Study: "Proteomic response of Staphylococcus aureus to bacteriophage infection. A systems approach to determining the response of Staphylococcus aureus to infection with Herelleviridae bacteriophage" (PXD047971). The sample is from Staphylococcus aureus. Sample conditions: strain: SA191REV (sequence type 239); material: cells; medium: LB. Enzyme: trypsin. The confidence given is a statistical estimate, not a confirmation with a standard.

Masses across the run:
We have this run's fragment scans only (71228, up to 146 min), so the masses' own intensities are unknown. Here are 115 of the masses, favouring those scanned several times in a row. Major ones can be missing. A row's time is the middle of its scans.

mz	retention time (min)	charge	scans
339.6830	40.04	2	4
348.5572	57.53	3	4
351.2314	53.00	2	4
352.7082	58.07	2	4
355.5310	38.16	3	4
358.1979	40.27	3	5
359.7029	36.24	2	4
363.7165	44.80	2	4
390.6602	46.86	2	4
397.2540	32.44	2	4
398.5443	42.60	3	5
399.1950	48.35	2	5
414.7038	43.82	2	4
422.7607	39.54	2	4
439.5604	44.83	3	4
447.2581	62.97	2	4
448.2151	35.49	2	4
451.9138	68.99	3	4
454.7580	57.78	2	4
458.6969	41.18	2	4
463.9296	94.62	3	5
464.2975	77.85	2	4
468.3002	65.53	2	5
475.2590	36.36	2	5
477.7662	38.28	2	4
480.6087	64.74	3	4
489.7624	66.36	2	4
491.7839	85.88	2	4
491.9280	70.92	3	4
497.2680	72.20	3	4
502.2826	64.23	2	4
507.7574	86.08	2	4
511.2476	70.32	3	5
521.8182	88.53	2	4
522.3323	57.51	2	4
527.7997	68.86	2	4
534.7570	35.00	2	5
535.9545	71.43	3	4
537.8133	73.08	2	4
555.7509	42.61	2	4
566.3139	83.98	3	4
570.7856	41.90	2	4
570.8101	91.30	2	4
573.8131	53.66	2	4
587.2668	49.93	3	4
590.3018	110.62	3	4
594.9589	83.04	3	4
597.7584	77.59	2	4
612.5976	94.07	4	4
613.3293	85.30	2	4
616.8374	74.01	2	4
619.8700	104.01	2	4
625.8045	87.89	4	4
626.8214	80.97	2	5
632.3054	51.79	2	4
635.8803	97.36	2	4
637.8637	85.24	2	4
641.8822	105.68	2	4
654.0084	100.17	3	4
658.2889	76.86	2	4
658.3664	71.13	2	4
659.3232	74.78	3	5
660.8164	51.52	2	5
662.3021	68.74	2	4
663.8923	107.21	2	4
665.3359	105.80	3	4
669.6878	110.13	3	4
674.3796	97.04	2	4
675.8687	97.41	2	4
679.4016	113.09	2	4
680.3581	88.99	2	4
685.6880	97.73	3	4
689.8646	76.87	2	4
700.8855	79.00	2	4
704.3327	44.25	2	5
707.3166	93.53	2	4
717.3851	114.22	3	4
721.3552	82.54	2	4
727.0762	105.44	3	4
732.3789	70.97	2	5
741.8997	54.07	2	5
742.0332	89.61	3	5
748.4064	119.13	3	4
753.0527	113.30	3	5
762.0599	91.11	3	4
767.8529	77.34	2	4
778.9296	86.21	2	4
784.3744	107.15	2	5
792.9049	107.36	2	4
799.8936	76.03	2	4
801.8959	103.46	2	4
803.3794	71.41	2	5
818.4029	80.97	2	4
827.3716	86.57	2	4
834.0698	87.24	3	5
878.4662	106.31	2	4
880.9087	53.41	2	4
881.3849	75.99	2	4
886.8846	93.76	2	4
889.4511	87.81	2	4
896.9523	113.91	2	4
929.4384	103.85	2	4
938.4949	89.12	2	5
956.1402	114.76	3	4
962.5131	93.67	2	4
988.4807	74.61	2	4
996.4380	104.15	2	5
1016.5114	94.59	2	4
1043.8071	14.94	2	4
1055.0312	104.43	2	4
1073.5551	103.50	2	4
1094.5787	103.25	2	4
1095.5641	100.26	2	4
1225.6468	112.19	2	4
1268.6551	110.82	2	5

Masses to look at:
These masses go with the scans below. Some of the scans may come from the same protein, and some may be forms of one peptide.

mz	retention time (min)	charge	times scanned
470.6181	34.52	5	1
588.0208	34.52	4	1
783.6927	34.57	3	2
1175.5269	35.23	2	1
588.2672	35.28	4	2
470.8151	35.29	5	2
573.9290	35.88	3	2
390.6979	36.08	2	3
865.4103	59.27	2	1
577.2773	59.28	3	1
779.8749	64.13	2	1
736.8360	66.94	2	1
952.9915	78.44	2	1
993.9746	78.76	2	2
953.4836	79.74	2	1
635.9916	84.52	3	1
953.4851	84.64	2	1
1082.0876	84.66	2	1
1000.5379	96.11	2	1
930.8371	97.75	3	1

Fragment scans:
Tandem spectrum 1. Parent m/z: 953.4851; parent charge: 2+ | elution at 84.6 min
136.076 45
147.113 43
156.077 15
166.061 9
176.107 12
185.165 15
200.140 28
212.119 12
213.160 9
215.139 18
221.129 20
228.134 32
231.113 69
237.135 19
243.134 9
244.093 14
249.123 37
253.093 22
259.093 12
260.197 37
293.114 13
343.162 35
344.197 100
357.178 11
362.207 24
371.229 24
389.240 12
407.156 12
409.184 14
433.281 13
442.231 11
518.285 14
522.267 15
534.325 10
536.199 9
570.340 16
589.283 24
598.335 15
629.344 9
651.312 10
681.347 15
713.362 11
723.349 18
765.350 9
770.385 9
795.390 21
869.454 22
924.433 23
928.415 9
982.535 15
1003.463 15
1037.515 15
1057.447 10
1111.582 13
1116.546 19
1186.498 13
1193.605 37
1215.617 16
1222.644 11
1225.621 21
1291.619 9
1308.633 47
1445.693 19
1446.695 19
Assignment: FTLVHN(deam)GVIENYEELK
Assignment confidence: 0.99
Assignments: 147.113 is y1, 260.197 is y2, 389.240 is y3, 518.285 is y4, 681.347 is y5, 795.390 is y6, 924.433 is y7, 1037.515 is y8, 1193.605 is y10, 1308.633 is y11, 1445.693 is y12, 723.349 is y12++, 249.123 is b2, 362.207 is b3, 598.335 is b5, 713.362 is b6, 770.385 is b7, 869.454 is b8, 982.535 is b9, 1111.582 is b10, 1225.621 is b11, 371.229 is y3-H2O, 231.113 is b2-H2O, 344.197 is b3-H2O, 221.129 is a2, 570.340 is a5, 185.165 is int(LV-CO), 213.160 is int(LV), 215.139 is int(TL), 237.135 is int(VH), 243.134 is int(IE), 244.093 is int(EN), 253.093 is int(HN(deam)), 259.093 is int(EE), 293.114 is int(YE), 357.178 is int(IEN), 407.156 is int(ENY), 409.184 is int(VHN(deam)G), 536.199 is int(ENYE), 136.076 is immonium Y, 1446.695 is y12 M+1

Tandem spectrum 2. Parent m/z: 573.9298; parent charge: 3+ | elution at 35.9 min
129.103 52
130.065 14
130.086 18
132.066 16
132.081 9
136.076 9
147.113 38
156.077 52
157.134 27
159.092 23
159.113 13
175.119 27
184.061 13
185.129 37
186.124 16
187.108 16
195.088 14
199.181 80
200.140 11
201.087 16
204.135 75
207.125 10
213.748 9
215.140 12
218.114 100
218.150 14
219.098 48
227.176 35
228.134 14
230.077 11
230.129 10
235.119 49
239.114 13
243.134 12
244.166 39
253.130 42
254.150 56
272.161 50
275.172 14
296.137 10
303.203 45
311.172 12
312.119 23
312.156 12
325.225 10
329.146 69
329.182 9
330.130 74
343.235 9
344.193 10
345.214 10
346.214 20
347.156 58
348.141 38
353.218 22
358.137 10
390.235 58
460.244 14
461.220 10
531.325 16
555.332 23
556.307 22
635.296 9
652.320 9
Assignment: WATHGVPNHENSHPH
Assignment confidence: 0.65
Other possibilities: none of these (prob. 0.35)
Assignments: 156.077 is y1, 253.130 is y2, 239.114 is y4++, 296.137 is y5++, 652.320 is b6, 235.119 is y2-H2O, 230.129 is a2, 159.092 is immonium W

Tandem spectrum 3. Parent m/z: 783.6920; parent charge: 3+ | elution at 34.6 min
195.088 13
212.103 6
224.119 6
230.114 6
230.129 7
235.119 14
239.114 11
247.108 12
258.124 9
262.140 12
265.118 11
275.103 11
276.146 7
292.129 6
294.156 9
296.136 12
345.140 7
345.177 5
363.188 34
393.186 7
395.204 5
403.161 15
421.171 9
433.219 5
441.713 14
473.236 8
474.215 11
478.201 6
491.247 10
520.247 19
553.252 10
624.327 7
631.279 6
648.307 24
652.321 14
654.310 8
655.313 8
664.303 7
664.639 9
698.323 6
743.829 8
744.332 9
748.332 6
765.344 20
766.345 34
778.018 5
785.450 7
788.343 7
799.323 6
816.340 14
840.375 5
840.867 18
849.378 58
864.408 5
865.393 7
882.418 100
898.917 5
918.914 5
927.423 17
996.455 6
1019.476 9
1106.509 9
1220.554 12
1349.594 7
Assignment: WATHGVPNHENSHPHQSSNGR
Assignment confidence: 0.99
Assignments: 433.219 is y4, 520.247 is y5, 648.307 is y6, 393.186 is y7++, 882.418 is y8, 441.713 is y8++, 1019.476 is y9, 1106.509 is y10, 1220.554 is y11, 1349.594 is y12, 743.829 is y13++, 849.378 is y15++, 898.917 is y16++, 927.423 is y17++, 664.303 is y18+++, 258.124 is b2, 553.252 is b5, 652.321 is b6, 631.279 is y6-NH3, 864.408 is y8-H2O, 865.393 is y8-NH3, 840.375 is y15-H2O++, 840.867 is y15-NH3++, 918.914 is y17-NH3++, 230.129 is a2, 624.327 is a6, 778.018 is parent-NH3+++, 195.088 is int(HG), 212.103 is int(PN), 235.119 is int(HP), 239.114 is int(TH), 294.156 is int(HGV), 296.136 is int(THG), 395.204 is int(THGV), 478.201 is int(PNHE), 664.639 is y18+++ M+1, 744.332 is y13++ M+1

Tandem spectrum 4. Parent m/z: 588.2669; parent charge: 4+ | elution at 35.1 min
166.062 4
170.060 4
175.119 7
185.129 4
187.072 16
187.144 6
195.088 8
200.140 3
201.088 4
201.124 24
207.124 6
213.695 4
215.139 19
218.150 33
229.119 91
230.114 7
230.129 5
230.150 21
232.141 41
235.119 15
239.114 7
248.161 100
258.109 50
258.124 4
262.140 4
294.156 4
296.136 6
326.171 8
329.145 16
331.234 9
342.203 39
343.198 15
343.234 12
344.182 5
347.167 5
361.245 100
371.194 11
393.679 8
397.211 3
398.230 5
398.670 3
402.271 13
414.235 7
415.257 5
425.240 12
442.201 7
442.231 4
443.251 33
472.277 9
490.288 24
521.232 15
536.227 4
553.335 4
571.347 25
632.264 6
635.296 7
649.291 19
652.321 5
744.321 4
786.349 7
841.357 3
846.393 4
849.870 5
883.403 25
Compared with scan 3, this peptide measures about 0.98 Da heavier. Recurring here: that scan's b2 and b6. Moved by the same mass, divided by the ion's charge: scan 3's y5 to 521.232, y6 to 649.291, y7++ to 393.679, y8 to 883.403, y8++ to 442.201.
Assignment: WATHGVPNHENSHPHQSSN(deam)GR
Assignment confidence: 0.99
Assignments: 175.119 is y1, 232.141 is y2, 347.167 is y3, 521.232 is y5, 649.291 is y6, 786.349 is y7, 393.679 is y7++, 883.403 is y8, 442.201 is y8++, 744.321 is y13++, 849.870 is y15++, 258.124 is b2, 652.321 is b6, 632.264 is y6-NH3, 841.357 is y15-NH3++, 846.393 is b8-NH3, 230.129 is a2

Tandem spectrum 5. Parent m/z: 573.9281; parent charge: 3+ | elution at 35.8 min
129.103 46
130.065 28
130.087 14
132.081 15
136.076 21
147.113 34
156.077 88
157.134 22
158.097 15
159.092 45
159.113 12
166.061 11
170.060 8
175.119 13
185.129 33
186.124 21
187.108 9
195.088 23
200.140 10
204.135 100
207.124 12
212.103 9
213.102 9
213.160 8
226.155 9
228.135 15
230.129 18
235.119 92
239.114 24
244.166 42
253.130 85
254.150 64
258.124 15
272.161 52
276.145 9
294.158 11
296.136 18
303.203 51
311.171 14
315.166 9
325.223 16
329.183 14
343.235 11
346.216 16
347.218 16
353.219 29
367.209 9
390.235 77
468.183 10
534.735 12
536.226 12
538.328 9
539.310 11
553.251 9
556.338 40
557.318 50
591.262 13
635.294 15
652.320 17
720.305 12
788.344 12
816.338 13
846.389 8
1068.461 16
Against scan 3, the neutral mass is about 629.29 Da lighter. Recurring here: that scan's b2, b5 and b6. Moved by the same mass, divided by the ion's charge: that scan's y8 to 253.130 (y2 here), y11 to 591.262 (y5 here), y12 to 720.305 (y6 here), y15++ to 534.735 (y9++ here).
Assignment: WATHGVPNHENSHPH
Assignment confidence: 0.99
Assignments: 156.077 is y1, 253.130 is y2, 239.114 is y4++, 591.262 is y5, 296.136 is y5++, 720.305 is y6, 1068.461 is y9, 534.735 is y9++, 258.124 is b2, 553.251 is b5, 652.320 is b6, 235.119 is y2-H2O, 846.389 is b8-NH3, 230.129 is a2, 254.150 is int(GVP), 294.158 is int(HGV), 311.171 is int(VPN), 468.183 is int(HENS), 159.092 is immonium W

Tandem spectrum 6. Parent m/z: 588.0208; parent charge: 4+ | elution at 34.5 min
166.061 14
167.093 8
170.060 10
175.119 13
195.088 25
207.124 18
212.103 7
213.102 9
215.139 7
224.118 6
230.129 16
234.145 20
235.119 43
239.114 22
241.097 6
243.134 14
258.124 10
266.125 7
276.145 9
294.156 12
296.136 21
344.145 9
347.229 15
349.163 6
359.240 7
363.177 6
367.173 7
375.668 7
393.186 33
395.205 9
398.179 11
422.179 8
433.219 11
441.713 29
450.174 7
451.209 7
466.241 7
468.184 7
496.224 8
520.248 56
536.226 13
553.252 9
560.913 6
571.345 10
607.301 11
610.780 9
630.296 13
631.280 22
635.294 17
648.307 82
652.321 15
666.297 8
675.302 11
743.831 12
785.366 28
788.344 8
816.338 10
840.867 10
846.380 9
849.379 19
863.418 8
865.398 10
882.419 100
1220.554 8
The same neutral mass as scan 3, at another charge and at about the same time. Shared peaks include that scan's y5, y6, y7++, y8, y8++, y11, y13++ and y15++.
Assignment: WATHGVPNHENSHPHQSSNGR
Assignment confidence: 0.99
Assignments: 175.119 is y1, 433.219 is y4, 520.248 is y5, 648.307 is y6, 785.366 is y7, 393.186 is y7++, 882.419 is y8, 441.713 is y8++, 1220.554 is y11, 610.780 is y11++, 675.302 is y12++, 743.831 is y13++, 849.379 is y15++, 258.124 is b2, 553.252 is b5, 652.321 is b6, 863.418 is b8, 630.296 is y6-H2O, 631.280 is y6-NH3, 865.398 is y8-NH3, 666.297 is y12-H2O++, 840.867 is y15-NH3++, 230.129 is a2, 167.093 is int(HG-CO), 195.088 is int(HG), 207.124 is int(HP-CO), 212.103 is int(PN), 235.119 is int(HP), 239.114 is int(TH), 266.125 is int(HQ), 294.156 is int(HGV), 296.136 is int(THG), 349.163 is int(PNH), 363.177 is int(PHQ), 367.173 is int(ATHG), 395.205 is int(THGV), 468.184 is int(HENS)

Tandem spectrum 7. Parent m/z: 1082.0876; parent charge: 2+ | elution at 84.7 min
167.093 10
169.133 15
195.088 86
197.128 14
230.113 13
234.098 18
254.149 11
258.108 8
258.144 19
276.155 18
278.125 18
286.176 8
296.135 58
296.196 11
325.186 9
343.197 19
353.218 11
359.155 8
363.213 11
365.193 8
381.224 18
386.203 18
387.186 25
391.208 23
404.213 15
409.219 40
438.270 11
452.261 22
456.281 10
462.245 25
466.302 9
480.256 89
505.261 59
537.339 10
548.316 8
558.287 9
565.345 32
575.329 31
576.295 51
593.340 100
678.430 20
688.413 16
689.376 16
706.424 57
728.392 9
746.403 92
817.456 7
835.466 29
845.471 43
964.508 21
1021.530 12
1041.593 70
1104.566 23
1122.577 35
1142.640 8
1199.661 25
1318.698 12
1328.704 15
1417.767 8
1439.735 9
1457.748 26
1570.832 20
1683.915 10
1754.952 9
Assignment: HGTIALIEEGTPVVGLATQEK
Assignment confidence: 0.99
Assignments: 276.155 is y2, 404.213 is y3, 505.261 is y4, 576.295 is y5, 689.376 is y6, 746.403 is y7, 845.471 is y8, 1041.593 is y10, 1142.640 is y11, 1199.661 is y12, 1328.704 is y13, 1457.748 is y14, 1570.832 is y15, 1683.915 is y16, 1754.952 is y17, 195.088 is b2, 296.135 is b3, 409.219 is b4, 480.256 is b5, 593.340 is b6, 706.424 is b7, 835.466 is b8, 964.508 is b9, 1021.530 is b10, 1122.577 is b11, 1318.698 is b13, 1417.767 is b14, 258.144 is y2-H2O, 386.203 is y3-H2O, 387.186 is y3-NH3, 558.287 is y5-H2O, 728.392 is y7-H2O, 1439.735 is y14-H2O, 278.125 is b3-H2O, 391.208 is b4-H2O, 462.245 is b5-H2O, 575.329 is b6-H2O, 688.413 is b7-H2O, 817.456 is b8-H2O, 1104.566 is b11-H2O, 167.093 is a2, 381.224 is a4, 452.261 is a5, 565.345 is a6, 678.430 is a7, 169.133 is int(PV-CO), 197.128 is int(PV), 230.113 is int(TQ), 258.108 is int(QE), 286.176 is int(TIA), 296.196 is int(PVV), 343.197 is int(GTIA), 353.218 is int(PVVG), 359.155 is int(TQE), 466.302 is int(PVVGL), 537.339 is int(PVVGLA)

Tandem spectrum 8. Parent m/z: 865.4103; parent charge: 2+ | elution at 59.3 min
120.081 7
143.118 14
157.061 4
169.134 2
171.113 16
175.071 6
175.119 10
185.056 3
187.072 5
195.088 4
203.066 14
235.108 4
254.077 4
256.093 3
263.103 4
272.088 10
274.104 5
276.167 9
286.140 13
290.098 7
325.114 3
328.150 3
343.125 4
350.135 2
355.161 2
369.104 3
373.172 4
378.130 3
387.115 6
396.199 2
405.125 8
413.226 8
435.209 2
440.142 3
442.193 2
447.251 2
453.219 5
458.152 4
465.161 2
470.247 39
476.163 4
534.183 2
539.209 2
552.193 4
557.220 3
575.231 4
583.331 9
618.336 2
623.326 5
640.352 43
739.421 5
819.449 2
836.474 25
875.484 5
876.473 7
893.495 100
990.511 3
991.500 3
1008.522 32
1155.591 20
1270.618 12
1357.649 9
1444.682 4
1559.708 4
Assignment: VADSSDFDGPVGIGHTR
Assignment confidence: 0.99
Assignments: 175.119 is y1, 276.167 is y2, 413.226 is y3, 470.247 is y4, 583.331 is y5, 640.352 is y6, 739.421 is y7, 836.474 is y8, 893.495 is y9, 447.251 is y9++, 1008.522 is y10, 1155.591 is y11, 1270.618 is y12, 1357.649 is y13, 1444.682 is y14, 1559.708 is y15, 171.113 is b2, 286.140 is b3, 373.172 is b4, 575.231 is b6, 396.199 is y3-NH3, 453.219 is y4-NH3, 623.326 is y6-NH3, 819.449 is y8-NH3, 875.484 is y9-H2O, 876.473 is y9-NH3, 990.511 is y10-H2O, 991.500 is y10-NH3, 355.161 is b4-H2O, 442.193 is b5-H2O, 557.220 is b6-H2O, 143.118 is a2, 157.061 is int(SS-H2O), 175.071 is int(SS), 185.056 is int(DS-H2O), 187.072 is int(AD), 195.088 is int(GH), 203.066 is int(DS), 235.108 is int(DF-CO), 256.093 is int(ADS-H2O), 263.103 is int(DF), 272.088 is int(DSS-H2O), 274.104 is int(ADS), 290.098 is int(DSS), 350.135 is int(SDF), 378.130 is int(DFD), 405.125 is int(DSSD), 465.161 is int(SDFD), 120.081 is immonium F

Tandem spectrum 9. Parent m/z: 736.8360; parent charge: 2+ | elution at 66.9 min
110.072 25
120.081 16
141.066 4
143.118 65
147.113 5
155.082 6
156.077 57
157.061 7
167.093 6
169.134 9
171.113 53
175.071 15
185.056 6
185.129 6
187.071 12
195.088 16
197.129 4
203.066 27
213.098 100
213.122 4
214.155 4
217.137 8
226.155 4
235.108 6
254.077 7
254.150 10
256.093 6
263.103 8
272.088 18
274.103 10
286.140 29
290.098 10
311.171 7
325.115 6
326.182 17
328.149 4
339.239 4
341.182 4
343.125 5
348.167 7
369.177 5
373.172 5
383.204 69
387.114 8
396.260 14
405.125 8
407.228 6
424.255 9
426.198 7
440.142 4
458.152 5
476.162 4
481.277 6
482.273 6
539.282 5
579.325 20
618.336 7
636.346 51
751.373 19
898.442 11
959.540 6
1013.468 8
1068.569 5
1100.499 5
Relative to scan 8, the neutral mass is about 257.15 Da lighter. Shared peaks include that scan's b2, b3 and b4. Shifted by that mass: scan 8's y3 to 156.077 (y1 here), y4 to 213.098 (y2 here), y5 to 326.182 (y3 here), y6 to 383.204 (y4 here), y7 to 482.273 (y5 here).
Assignment: VADSSDFDGPVGIGH
Assignment confidence: 0.99
Assignments: 156.077 is y1, 213.098 is y2, 326.182 is y3, 383.204 is y4, 482.273 is y5, 579.325 is y6, 636.346 is y7, 751.373 is y8, 898.442 is y9, 1013.468 is y10, 1100.499 is y11, 171.113 is b2, 286.140 is b3, 373.172 is b4, 195.088 is y2-H2O, 143.118 is a2, 155.082 is int(GP), 157.061 is int(SS-H2O), 169.134 is int(PV-CO), 175.071 is int(SS), 185.056 is int(DS-H2O), 187.071 is int(AD), 197.129 is int(PV), 203.066 is int(DS), 235.108 is int(DF-CO), 254.150 is int(GPV), 256.093 is int(ADS-H2O), 263.103 is int(DF), 272.088 is int(DSS-H2O), 274.103 is int(ADS), 290.098 is int(DSS), 311.171 is int(GPVG), 369.177 is int(DGPV), 405.125 is int(DSSD), 424.255 is int(PVGIG), 110.072 is immonium H, 120.081 is immonium F

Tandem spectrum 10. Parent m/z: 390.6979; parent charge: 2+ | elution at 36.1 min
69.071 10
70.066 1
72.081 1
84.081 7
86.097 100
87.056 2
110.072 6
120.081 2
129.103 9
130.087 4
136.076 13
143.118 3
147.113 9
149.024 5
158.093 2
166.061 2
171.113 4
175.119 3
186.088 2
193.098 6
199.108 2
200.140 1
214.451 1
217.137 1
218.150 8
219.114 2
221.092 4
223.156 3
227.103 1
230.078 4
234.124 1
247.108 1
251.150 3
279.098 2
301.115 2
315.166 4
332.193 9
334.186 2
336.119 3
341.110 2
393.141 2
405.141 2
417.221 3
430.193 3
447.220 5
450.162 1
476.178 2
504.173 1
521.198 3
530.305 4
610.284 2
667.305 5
Assignment: IGYDNAK
Assignment confidence: 0.99
Assignments: 147.113 is y1, 218.150 is y2, 332.193 is y3, 447.220 is y4, 610.284 is y5, 667.305 is y6, 171.113 is b2, 129.103 is y1-H2O, 130.087 is y1-NH3, 200.140 is y2-H2O, 315.166 is y3-NH3, 430.193 is y4-NH3, 143.118 is a2, 158.093 is int(NA-CO), 186.088 is int(NA), 193.098 is int(GY-CO), 221.092 is int(GY), 230.078 is int(DN), 279.098 is int(YD), 301.115 is int(DNA), 336.119 is int(GYD), 393.141 is int(YDN), 450.162 is int(GYDN), 84.081 is immonium K-NH3, 86.097 is immonium L/I, 87.056 is immonium N, 136.076 is immonium Y

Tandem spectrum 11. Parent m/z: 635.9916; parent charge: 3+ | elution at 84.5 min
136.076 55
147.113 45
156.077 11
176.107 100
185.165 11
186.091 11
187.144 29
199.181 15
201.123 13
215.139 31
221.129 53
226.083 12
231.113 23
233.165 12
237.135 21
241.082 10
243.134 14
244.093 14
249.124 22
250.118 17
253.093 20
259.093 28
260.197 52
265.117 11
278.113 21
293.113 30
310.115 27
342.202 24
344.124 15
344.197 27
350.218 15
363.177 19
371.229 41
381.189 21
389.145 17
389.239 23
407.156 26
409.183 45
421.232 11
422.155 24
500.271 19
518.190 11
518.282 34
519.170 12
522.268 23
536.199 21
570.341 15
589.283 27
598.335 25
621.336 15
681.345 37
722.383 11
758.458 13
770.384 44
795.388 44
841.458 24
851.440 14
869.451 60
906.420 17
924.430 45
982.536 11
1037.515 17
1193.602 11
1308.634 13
Same neutral mass as scan 1, at another charge and at about the same time. The peaks in common include scan 1's y3, y4, y5, y6, y7, y8, y10 and y11.
Assignment: FTLVHN(deam)GVIENYEELK
Assignment confidence: 0.99
Assignments: 147.113 is y1, 260.197 is y2, 389.239 is y3, 518.282 is y4, 681.345 is y5, 795.388 is y6, 924.430 is y7, 1037.515 is y8, 1193.602 is y10, 1308.634 is y11, 249.124 is b2, 598.335 is b5, 770.384 is b7, 869.451 is b8, 982.536 is b9, 371.229 is y3-H2O, 500.271 is y4-H2O, 906.420 is y7-H2O, 231.113 is b2-H2O, 344.197 is b3-H2O, 851.440 is b8-H2O, 221.129 is a2, 570.341 is a5, 841.458 is a8, 187.144 is int(TL-CO), 215.139 is int(TL), 226.083 is int(EN-H2O), 237.135 is int(VH), 241.082 is int(EE-H2O), 243.134 is int(IE), 244.093 is int(EN), 250.118 is int(NY-CO), 253.093 is int(HN(deam)), 259.093 is int(EE), 265.117 is int(YE-CO), 278.113 is int(NY), 293.113 is int(YE), 310.115 is int(HN(deam)G), 342.202 is int(VIE), 350.218 is int(LVH), 389.145 is int(ENY-H2O), 407.156 is int(ENY), 409.183 is int(VHN(deam)G), 422.155 is int(YEE), 536.199 is int(ENYE), 136.076 is immonium Y

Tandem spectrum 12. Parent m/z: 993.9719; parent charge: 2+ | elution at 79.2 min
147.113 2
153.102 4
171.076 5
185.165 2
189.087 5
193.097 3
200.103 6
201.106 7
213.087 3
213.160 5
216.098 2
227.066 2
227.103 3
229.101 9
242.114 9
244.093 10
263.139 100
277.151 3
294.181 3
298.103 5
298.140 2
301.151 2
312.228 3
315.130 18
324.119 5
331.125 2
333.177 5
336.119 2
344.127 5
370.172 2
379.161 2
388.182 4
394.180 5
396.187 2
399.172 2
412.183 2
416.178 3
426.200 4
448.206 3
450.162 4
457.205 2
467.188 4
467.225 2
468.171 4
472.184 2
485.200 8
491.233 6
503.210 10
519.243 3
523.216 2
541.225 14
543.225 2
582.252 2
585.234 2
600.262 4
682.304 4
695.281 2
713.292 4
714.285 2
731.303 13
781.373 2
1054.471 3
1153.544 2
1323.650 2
Assignment: GYDSAGIAVVN(deam)DDNTTVFK
Assignment confidence: 0.20
Other possibilities: GYDSAGIAVVNDDN(deam)TTVFK (prob. 0.15); none of these (prob. 0.65)
These differ only in where the modification sits.
Assignments, assuming the first: 147.113 is y1, 294.181 is y2, 1054.471 is y9, 1153.544 is y10, 1323.650 is y12, 336.119 is b3, 193.097 is a2

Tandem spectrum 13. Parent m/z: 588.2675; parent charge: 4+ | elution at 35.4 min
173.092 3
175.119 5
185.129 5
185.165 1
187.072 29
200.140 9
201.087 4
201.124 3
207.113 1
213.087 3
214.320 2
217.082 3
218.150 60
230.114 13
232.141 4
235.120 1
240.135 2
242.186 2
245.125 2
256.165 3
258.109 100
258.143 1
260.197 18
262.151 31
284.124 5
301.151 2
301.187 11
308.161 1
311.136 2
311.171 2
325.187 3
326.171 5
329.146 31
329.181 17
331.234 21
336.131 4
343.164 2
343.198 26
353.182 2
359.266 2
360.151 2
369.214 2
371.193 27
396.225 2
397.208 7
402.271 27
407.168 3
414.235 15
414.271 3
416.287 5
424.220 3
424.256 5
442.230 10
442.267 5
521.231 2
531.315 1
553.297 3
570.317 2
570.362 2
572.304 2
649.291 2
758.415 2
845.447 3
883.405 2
The same precursor as scan 4 and at about the same time. Shared peaks include scan 4's y1, y2, y5, y6 and y8.
Assignment: WATHGVPNHENSHPHQSSN(deam)GR
Assignment confidence: 0.50
Other possibilities: none of these (prob. 0.50)
Assignments: 175.119 is y1, 232.141 is y2, 521.231 is y5, 649.291 is y6, 883.405 is y8

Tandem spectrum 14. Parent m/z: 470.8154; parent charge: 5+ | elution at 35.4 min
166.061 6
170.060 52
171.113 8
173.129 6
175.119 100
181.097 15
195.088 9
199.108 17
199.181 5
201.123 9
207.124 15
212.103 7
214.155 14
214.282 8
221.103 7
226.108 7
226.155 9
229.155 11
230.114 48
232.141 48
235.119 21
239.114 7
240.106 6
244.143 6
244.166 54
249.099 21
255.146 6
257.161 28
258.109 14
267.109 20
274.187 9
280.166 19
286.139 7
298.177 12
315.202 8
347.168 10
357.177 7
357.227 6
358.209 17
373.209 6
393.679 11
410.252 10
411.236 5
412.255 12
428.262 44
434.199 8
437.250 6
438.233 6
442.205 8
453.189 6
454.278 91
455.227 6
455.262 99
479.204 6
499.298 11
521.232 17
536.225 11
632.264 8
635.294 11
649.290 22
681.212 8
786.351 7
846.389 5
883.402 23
Same neutral mass as scan 4, at another charge and at about the same time. Recurring here: scan 4's y2, y3, y5, y6, y7, y7++, y8 and y8++.
Assignment: WATHGVPNHENSHPHQSSN(deam)GR
Assignment confidence: 0.90
Assignments: 175.119 is y1, 232.141 is y2, 347.168 is y3, 434.199 is y4, 521.232 is y5, 649.290 is y6, 786.351 is y7, 393.679 is y7++, 883.402 is y8, 442.205 is y8++, 632.264 is y6-NH3, 846.389 is b8-NH3

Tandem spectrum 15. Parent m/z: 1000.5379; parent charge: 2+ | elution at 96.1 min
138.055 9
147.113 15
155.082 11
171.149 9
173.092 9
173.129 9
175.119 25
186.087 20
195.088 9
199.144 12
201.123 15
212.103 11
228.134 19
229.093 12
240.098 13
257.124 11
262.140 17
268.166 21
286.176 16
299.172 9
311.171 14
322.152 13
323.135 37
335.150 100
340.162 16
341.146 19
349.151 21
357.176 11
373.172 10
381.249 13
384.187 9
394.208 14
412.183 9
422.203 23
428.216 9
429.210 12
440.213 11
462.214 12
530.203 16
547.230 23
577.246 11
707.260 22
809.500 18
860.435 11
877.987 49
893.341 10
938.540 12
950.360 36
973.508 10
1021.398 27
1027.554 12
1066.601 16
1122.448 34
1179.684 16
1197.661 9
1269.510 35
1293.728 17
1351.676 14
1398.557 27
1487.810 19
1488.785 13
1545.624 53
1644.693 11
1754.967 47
Assignment: VVSLLHGSYALGLLDAEDK
Assignment confidence: 0.99
Assignments: 147.113 is y1, 262.140 is y2, 462.214 is y4, 577.246 is y5, 860.435 is y8, 1351.676 is y13, 199.144 is b2, 286.176 is b3, 1027.554 is b10, 1197.661 is b12, 373.172 is y3-H2O, 268.166 is b3-H2O, 381.249 is b4-H2O, 171.149 is a2

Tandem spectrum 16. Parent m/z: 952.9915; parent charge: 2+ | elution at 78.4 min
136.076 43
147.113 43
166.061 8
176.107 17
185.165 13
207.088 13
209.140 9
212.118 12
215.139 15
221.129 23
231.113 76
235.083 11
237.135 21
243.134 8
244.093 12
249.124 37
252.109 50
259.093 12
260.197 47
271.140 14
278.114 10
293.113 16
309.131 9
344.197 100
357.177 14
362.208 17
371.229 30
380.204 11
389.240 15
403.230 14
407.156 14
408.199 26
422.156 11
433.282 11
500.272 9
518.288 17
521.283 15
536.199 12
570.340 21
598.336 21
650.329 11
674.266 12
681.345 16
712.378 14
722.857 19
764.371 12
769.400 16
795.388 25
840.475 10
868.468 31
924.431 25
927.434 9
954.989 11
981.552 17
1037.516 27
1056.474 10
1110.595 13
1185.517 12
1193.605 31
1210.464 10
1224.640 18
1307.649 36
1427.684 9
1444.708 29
Compared with scan 11, this peptide measures about 0.98 Da lighter. Recurring here: that scan's y2, y3, y4, y5, y6, y7, y8 and y10. Shifted by that mass: that scan's b7 to 769.400, b8 to 868.468, b9 to 981.552, y11 to 1307.649.
Assignment: FTLVHNGVIENYEELK
Assignment confidence: 0.99
Assignments: 147.113 is y1, 260.197 is y2, 389.240 is y3, 518.288 is y4, 681.345 is y5, 795.388 is y6, 924.431 is y7, 1037.516 is y8, 1193.605 is y10, 1307.649 is y11, 1444.708 is y12, 722.857 is y12++, 249.124 is b2, 362.208 is b3, 598.336 is b5, 712.378 is b6, 769.400 is b7, 868.468 is b8, 981.552 is b9, 1110.595 is b10, 1224.640 is b11, 371.229 is y3-H2O, 500.272 is y4-H2O, 1427.684 is y12-NH3, 231.113 is b2-H2O, 344.197 is b3-H2O, 221.129 is a2, 570.340 is a5, 840.475 is a8, 209.140 is int(VH-CO), 215.139 is int(TL), 237.135 is int(VH), 243.134 is int(IE), 244.093 is int(EN), 252.109 is int(HN), 259.093 is int(EE), 271.140 is int(NGV), 278.114 is int(NY), 293.113 is int(YE), 309.131 is int(HNG), 357.177 is int(IEN), 407.156 is int(ENY), 408.199 is int(VHNG), 422.156 is int(YEE), 536.199 is int(ENYE), 136.076 is immonium Y

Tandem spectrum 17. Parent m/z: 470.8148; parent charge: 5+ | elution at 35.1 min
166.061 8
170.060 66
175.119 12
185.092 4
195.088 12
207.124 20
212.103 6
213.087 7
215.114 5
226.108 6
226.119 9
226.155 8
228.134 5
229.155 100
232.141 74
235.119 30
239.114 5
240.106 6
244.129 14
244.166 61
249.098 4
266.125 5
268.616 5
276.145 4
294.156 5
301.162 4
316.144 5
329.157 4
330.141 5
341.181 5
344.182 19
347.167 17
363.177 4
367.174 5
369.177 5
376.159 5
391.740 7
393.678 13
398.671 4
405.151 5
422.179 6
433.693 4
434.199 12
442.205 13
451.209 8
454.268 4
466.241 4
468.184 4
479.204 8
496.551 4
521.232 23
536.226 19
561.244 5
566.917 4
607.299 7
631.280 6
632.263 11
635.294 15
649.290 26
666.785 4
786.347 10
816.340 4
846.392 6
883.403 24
Same neutral mass as scan 4, in a different charge state and at about the same time. Shared peaks include scan 4's y2, y3, y5, y6, y7, y7++, y8 and y8++.
Assignment: WATHGVPNHENSHPHQSSN(deam)GR
Assignment confidence: 0.99
Assignments: 175.119 is y1, 232.141 is y2, 347.167 is y3, 434.199 is y4, 521.232 is y5, 649.290 is y6, 786.347 is y7, 393.678 is y7++, 883.403 is y8, 442.205 is y8++, 496.551 is y13+++, 566.917 is y15+++, 215.114 is y2-NH3, 329.157 is y3-H2O, 330.141 is y3-NH3, 631.280 is y6-H2O, 632.263 is y6-NH3, 316.144 is y6-H2O++, 433.693 is y8-NH3++, 666.785 is y12-H2O++, 846.392 is b8-NH3, 294.156 is int(HGV), 363.177 is int(PHQ), 367.174 is int(ATHG), 468.184 is int(HENS)

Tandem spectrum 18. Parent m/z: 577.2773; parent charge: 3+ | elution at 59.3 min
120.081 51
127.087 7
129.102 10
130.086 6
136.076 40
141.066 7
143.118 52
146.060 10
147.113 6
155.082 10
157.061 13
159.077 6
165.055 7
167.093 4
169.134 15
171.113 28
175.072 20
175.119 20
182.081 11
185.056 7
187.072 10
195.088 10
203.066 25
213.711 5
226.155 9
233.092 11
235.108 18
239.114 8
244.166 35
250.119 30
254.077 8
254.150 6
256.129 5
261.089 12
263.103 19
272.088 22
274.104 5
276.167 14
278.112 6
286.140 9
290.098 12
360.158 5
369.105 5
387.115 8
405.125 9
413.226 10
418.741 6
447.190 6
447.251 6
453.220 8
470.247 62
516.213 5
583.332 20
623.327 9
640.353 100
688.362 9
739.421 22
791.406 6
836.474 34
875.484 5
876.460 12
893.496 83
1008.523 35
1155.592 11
Same neutral mass as scan 8, at another charge and at about the same time. Shared peaks include scan 8's y5, y6, y7, y8, y9, y9++, y10 and y11.
Assignment: VADSSDFDGPVGIGHTR
Assignment confidence: 0.99
Assignments: 175.119 is y1, 276.167 is y2, 413.226 is y3, 470.247 is y4, 583.332 is y5, 640.353 is y6, 739.421 is y7, 836.474 is y8, 418.741 is y8++, 893.496 is y9, 447.251 is y9++, 1008.523 is y10, 1155.592 is y11, 171.113 is b2, 286.140 is b3, 453.220 is y4-NH3, 623.327 is y6-NH3, 875.484 is y9-H2O, 143.118 is a2, 127.087 is int(GP-CO), 155.082 is int(GP), 157.061 is int(SS-H2O), 159.077 is int(AD-CO), 167.093 is int(GH-CO), 175.072 is int(SS), 185.056 is int(DS-H2O), 187.072 is int(AD), 195.088 is int(GH), 203.066 is int(DS), 235.108 is int(DF-CO), 239.114 is int(HT), 254.150 is int(GPV), 263.103 is int(DF), 272.088 is int(DSS-H2O), 274.104 is int(ADS), 290.098 is int(DSS), 405.125 is int(DSSD), 120.081 is immonium F

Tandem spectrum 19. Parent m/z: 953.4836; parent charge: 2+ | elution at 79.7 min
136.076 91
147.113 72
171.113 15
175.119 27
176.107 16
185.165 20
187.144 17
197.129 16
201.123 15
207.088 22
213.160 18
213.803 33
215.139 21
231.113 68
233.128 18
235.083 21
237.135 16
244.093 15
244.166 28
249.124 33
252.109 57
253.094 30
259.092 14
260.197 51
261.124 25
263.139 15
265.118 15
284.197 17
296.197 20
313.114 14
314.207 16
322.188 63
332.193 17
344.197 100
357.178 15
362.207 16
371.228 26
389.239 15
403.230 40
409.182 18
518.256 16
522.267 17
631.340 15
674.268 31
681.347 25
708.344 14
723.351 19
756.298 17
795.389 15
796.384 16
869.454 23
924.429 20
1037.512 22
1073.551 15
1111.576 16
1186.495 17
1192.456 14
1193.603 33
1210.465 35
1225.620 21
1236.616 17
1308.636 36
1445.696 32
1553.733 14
The same neutral mass as scan 11, in a different charge state, but 5 min earlier. Recurring here: that scan's y2, y3, y5, y6, y7, y8, y10 and y11.
Assignment: FTLVHN(deam)GVIENYEELK
Assignment confidence: 0.99
Assignments: 147.113 is y1, 260.197 is y2, 389.239 is y3, 681.347 is y5, 795.389 is y6, 924.429 is y7, 1037.512 is y8, 1193.603 is y10, 1308.636 is y11, 1445.696 is y12, 723.351 is y12++, 249.124 is b2, 362.207 is b3, 869.454 is b8, 1111.576 is b10, 1225.620 is b11, 371.228 is y3-H2O, 231.113 is b2-H2O, 344.197 is b3-H2O, 185.165 is int(LV-CO), 187.144 is int(TL-CO), 197.129 is int(TL-H2O), 213.160 is int(LV), 215.139 is int(TL), 237.135 is int(VH), 244.093 is int(EN), 253.094 is int(HN(deam)), 259.092 is int(EE), 296.197 is int(TLV-H2O), 314.207 is int(TLV), 357.178 is int(IEN), 409.182 is int(VHN(deam)G), 136.076 is immonium Y

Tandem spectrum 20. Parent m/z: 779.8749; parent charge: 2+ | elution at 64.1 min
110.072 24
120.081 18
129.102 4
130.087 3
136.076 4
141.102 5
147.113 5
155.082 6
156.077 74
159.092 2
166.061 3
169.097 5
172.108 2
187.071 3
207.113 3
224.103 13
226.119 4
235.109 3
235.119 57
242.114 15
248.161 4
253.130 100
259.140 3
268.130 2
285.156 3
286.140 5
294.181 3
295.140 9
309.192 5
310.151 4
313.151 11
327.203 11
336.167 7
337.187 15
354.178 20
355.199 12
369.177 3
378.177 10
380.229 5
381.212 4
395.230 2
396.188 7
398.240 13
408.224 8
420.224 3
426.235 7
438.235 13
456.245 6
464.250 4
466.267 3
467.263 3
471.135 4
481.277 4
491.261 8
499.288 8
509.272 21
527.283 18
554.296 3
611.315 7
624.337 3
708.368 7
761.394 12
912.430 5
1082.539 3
Assignment: FSNQGLSTEEAFTK
Assignment confidence: 0.85
Other possibilities: none of these (prob. 0.15)
Assignments: 147.113 is y1, 248.161 is y2, 395.230 is y3, 466.267 is y4, 912.430 is y8, 1082.539 is y10, 235.109 is b2, 129.102 is y1-H2O, 130.087 is y1-NH3, 207.113 is a2, 120.081 is immonium F

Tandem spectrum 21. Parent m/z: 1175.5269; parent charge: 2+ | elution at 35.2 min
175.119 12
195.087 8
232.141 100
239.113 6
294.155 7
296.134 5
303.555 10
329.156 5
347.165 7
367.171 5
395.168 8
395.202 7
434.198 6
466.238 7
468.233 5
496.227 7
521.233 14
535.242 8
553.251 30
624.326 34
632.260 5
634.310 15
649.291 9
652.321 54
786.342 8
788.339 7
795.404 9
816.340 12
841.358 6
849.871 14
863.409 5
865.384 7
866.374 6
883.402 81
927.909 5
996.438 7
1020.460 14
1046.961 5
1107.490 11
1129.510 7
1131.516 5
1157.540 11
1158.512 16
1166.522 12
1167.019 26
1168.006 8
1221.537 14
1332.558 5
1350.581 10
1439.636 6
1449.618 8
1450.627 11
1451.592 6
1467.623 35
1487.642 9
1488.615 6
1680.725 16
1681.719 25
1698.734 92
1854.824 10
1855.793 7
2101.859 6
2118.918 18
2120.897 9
The same neutral mass as scan 4, at another charge and at about the same time. Shared peaks include scan 4's y1, y2, y3, y5, y6, y7, y8 and y15++.
Assignment: WATHGVPNHENSHPHQSSN(deam)GR
Assignment confidence: 0.99
Assignments: 175.119 is y1, 232.141 is y2, 347.165 is y3, 434.198 is y4, 521.233 is y5, 649.291 is y6, 786.342 is y7, 883.402 is y8, 1020.460 is y9, 1107.490 is y10, 1221.537 is y11, 1350.581 is y12, 1487.642 is y13, 1698.734 is y15, 849.871 is y15++, 1854.824 is y17, 927.909 is y17++, 996.438 is y18++, 1046.961 is y19++, 496.227 is b4, 553.251 is b5, 652.321 is b6, 863.409 is b8, 1129.510 is b10, 2118.918 is b19, 329.156 is y3-H2O, 632.260 is y6-NH3, 865.384 is y8-H2O, 866.374 is y8-NH3, 1332.558 is y12-H2O, 1680.725 is y15-H2O, 1681.719 is y15-NH3, 841.358 is y15-NH3++, 535.242 is b5-H2O, 634.310 is b6-H2O, 1449.618 is b13-H2O, 1450.627 is b13-NH3, 2101.859 is b19-NH3, 468.233 is a4, 624.326 is a6, 1166.522 is parent-H2O++, 1167.019 is parent-NH3++, 195.087 is int(HG), 239.113 is int(TH), 294.155 is int(HGV), 296.134 is int(THG), 367.171 is int(ATHG), 395.202 is int(THGV)

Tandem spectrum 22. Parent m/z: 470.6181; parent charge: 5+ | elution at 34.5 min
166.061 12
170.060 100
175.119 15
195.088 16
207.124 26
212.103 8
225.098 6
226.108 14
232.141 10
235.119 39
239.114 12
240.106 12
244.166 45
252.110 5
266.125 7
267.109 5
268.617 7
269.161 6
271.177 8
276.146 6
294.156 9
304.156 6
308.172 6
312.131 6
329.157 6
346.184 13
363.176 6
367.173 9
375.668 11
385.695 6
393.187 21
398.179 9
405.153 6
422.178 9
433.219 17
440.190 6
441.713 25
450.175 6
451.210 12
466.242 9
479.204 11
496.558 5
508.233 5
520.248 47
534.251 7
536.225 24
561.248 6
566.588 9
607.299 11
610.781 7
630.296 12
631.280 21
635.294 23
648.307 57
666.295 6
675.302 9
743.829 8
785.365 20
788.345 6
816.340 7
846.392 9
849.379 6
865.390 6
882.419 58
Same neutral mass as scan 6, at another charge and at about the same time. The peaks in common include that scan's y7, y7++, y8, y8++, y11++, y12++, y13++ and y15++.
Assignment: WATHGVPNHENSHPHQSSNGR
Assignment confidence: 0.99
Assignments: 175.119 is y1, 232.141 is y2, 346.184 is y3, 433.219 is y4, 520.248 is y5, 648.307 is y6, 785.365 is y7, 393.187 is y7++, 882.419 is y8, 441.713 is y8++, 610.781 is y11++, 675.302 is y12++, 743.829 is y13++, 849.379 is y15++, 566.588 is y15+++, 329.157 is y3-NH3, 630.296 is y6-H2O, 631.280 is y6-NH3, 865.390 is y8-NH3, 666.295 is y12-H2O++, 846.392 is b8-NH3, 195.088 is int(HG), 207.124 is int(HP-CO), 212.103 is int(PN), 225.098 is int(SH), 235.119 is int(HP), 239.114 is int(TH), 252.110 is int(NH), 266.125 is int(HQ), 267.109 is int(HE), 294.156 is int(HGV), 363.176 is int(PHQ), 367.173 is int(ATHG), 440.190 is int(HQSS)

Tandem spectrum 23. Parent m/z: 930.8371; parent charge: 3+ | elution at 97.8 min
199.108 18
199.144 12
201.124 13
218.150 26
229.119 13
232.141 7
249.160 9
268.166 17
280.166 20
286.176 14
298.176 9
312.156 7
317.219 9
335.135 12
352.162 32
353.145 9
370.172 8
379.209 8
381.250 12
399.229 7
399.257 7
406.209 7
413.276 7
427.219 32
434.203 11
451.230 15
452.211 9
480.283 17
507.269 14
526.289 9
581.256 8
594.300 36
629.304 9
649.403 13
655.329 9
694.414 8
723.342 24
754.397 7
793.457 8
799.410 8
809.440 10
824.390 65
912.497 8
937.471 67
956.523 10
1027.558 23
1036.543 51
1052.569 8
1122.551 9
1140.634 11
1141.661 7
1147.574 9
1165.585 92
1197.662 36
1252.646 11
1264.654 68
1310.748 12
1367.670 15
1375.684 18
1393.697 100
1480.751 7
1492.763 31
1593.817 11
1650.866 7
Compared with scan 15, the neutral mass is about 790.43 Da heavier. Shared peaks include scan 15's b2, b3, b10 and b12. Shifted by that mass: scan 15's y2 to 1052.569 (y9 here), y4 to 1252.646 (y11 here), y5 to 1367.670 (y12 here), y8 to 1650.866 (y15 here).
Assignment: VVSLLHGSYALGLLDAEDKDTIYVAK
Assignment confidence: 0.99
Assignments: 218.150 is y2, 317.219 is y3, 480.283 is y4, 694.414 is y6, 809.440 is y7, 1052.569 is y9, 1252.646 is y11, 1367.670 is y12, 1480.751 is y13, 1650.866 is y15, 199.144 is b2, 286.176 is b3, 399.257 is b4, 649.403 is b6, 793.457 is b8, 956.523 is b9, 1027.558 is b10, 1140.634 is b11, 1197.662 is b12, 1310.748 is b13, 201.124 is y2-NH3, 268.166 is b3-H2O, 381.250 is b4-H2O, 413.276 is int(VSLL)
Likely also present: GNPTVEVEVLTESGAFGR, 2+, precursor 931.47. Ions: 232.141 is y2, 370.172 is b4, 379.209 is y3, 507.269 is y5, 594.300 is y6, 723.342 is y7, 824.390 is y8, 937.471 is y9, 1036.543 is y10, 1165.585 is y11, 1264.654 is y12, 1393.697 is y13, 1492.763 is y14, 1593.817 is y15

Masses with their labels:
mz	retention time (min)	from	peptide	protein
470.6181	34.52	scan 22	WATHGVPNHENSHPHQSSNGR	glmS
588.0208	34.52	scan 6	WATHGVPNHENSHPHQSSNGR	glmS
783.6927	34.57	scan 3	WATHGVPNHENSHPHQSSNGR	glmS
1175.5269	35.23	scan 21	WATHGVPNHENSHPHQSSN(deam)GR	glmS
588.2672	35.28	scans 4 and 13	WATHGVPNHENSHPHQSSN(deam)GR	glmS
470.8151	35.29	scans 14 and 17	WATHGVPNHENSHPHQSSN(deam)GR	glmS
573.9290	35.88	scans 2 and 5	WATHGVPNHENSHPH	glmS
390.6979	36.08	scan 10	IGYDNAK	glmS
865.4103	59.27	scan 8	VADSSDFDGPVGIGHTR	glmS
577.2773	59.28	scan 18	VADSSDFDGPVGIGHTR	glmS
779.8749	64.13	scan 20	FSNQGLSTEEAFTK	glmS
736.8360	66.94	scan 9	VADSSDFDGPVGIGH	glmS
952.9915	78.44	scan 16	FTLVHNGVIENYEELK	glmS
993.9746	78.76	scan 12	GYDSAGIAVVN(deam)DDNTTVFK (only a guess)	glmS, if the peptide is right
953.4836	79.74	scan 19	FTLVHN(deam)GVIENYEELK	glmS
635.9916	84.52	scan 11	FTLVHN(deam)GVIENYEELK	glmS
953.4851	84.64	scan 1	FTLVHN(deam)GVIENYEELK	glmS
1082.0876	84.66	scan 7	HGTIALIEEGTPVVGLATQEK	a variant or close relative of glmS
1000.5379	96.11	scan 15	VVSLLHGSYALGLLDAEDK	glmS
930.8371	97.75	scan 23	VVSLLHGSYALGLLDAEDKDTIYVAK	glmS

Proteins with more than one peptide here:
- Scans 1, 3, 4, 5, 6, 7, 8, 9, 10, 11, 14, 15, 16, 17, 18, 19, 20, 21, 22 and 23: 10 peptides of Glutamine--fructose-6-phosphate aminotransferase [isomerizing] (glmS, P64227) or of its close relatives. Scans 2, 12 and 13 may belong here too.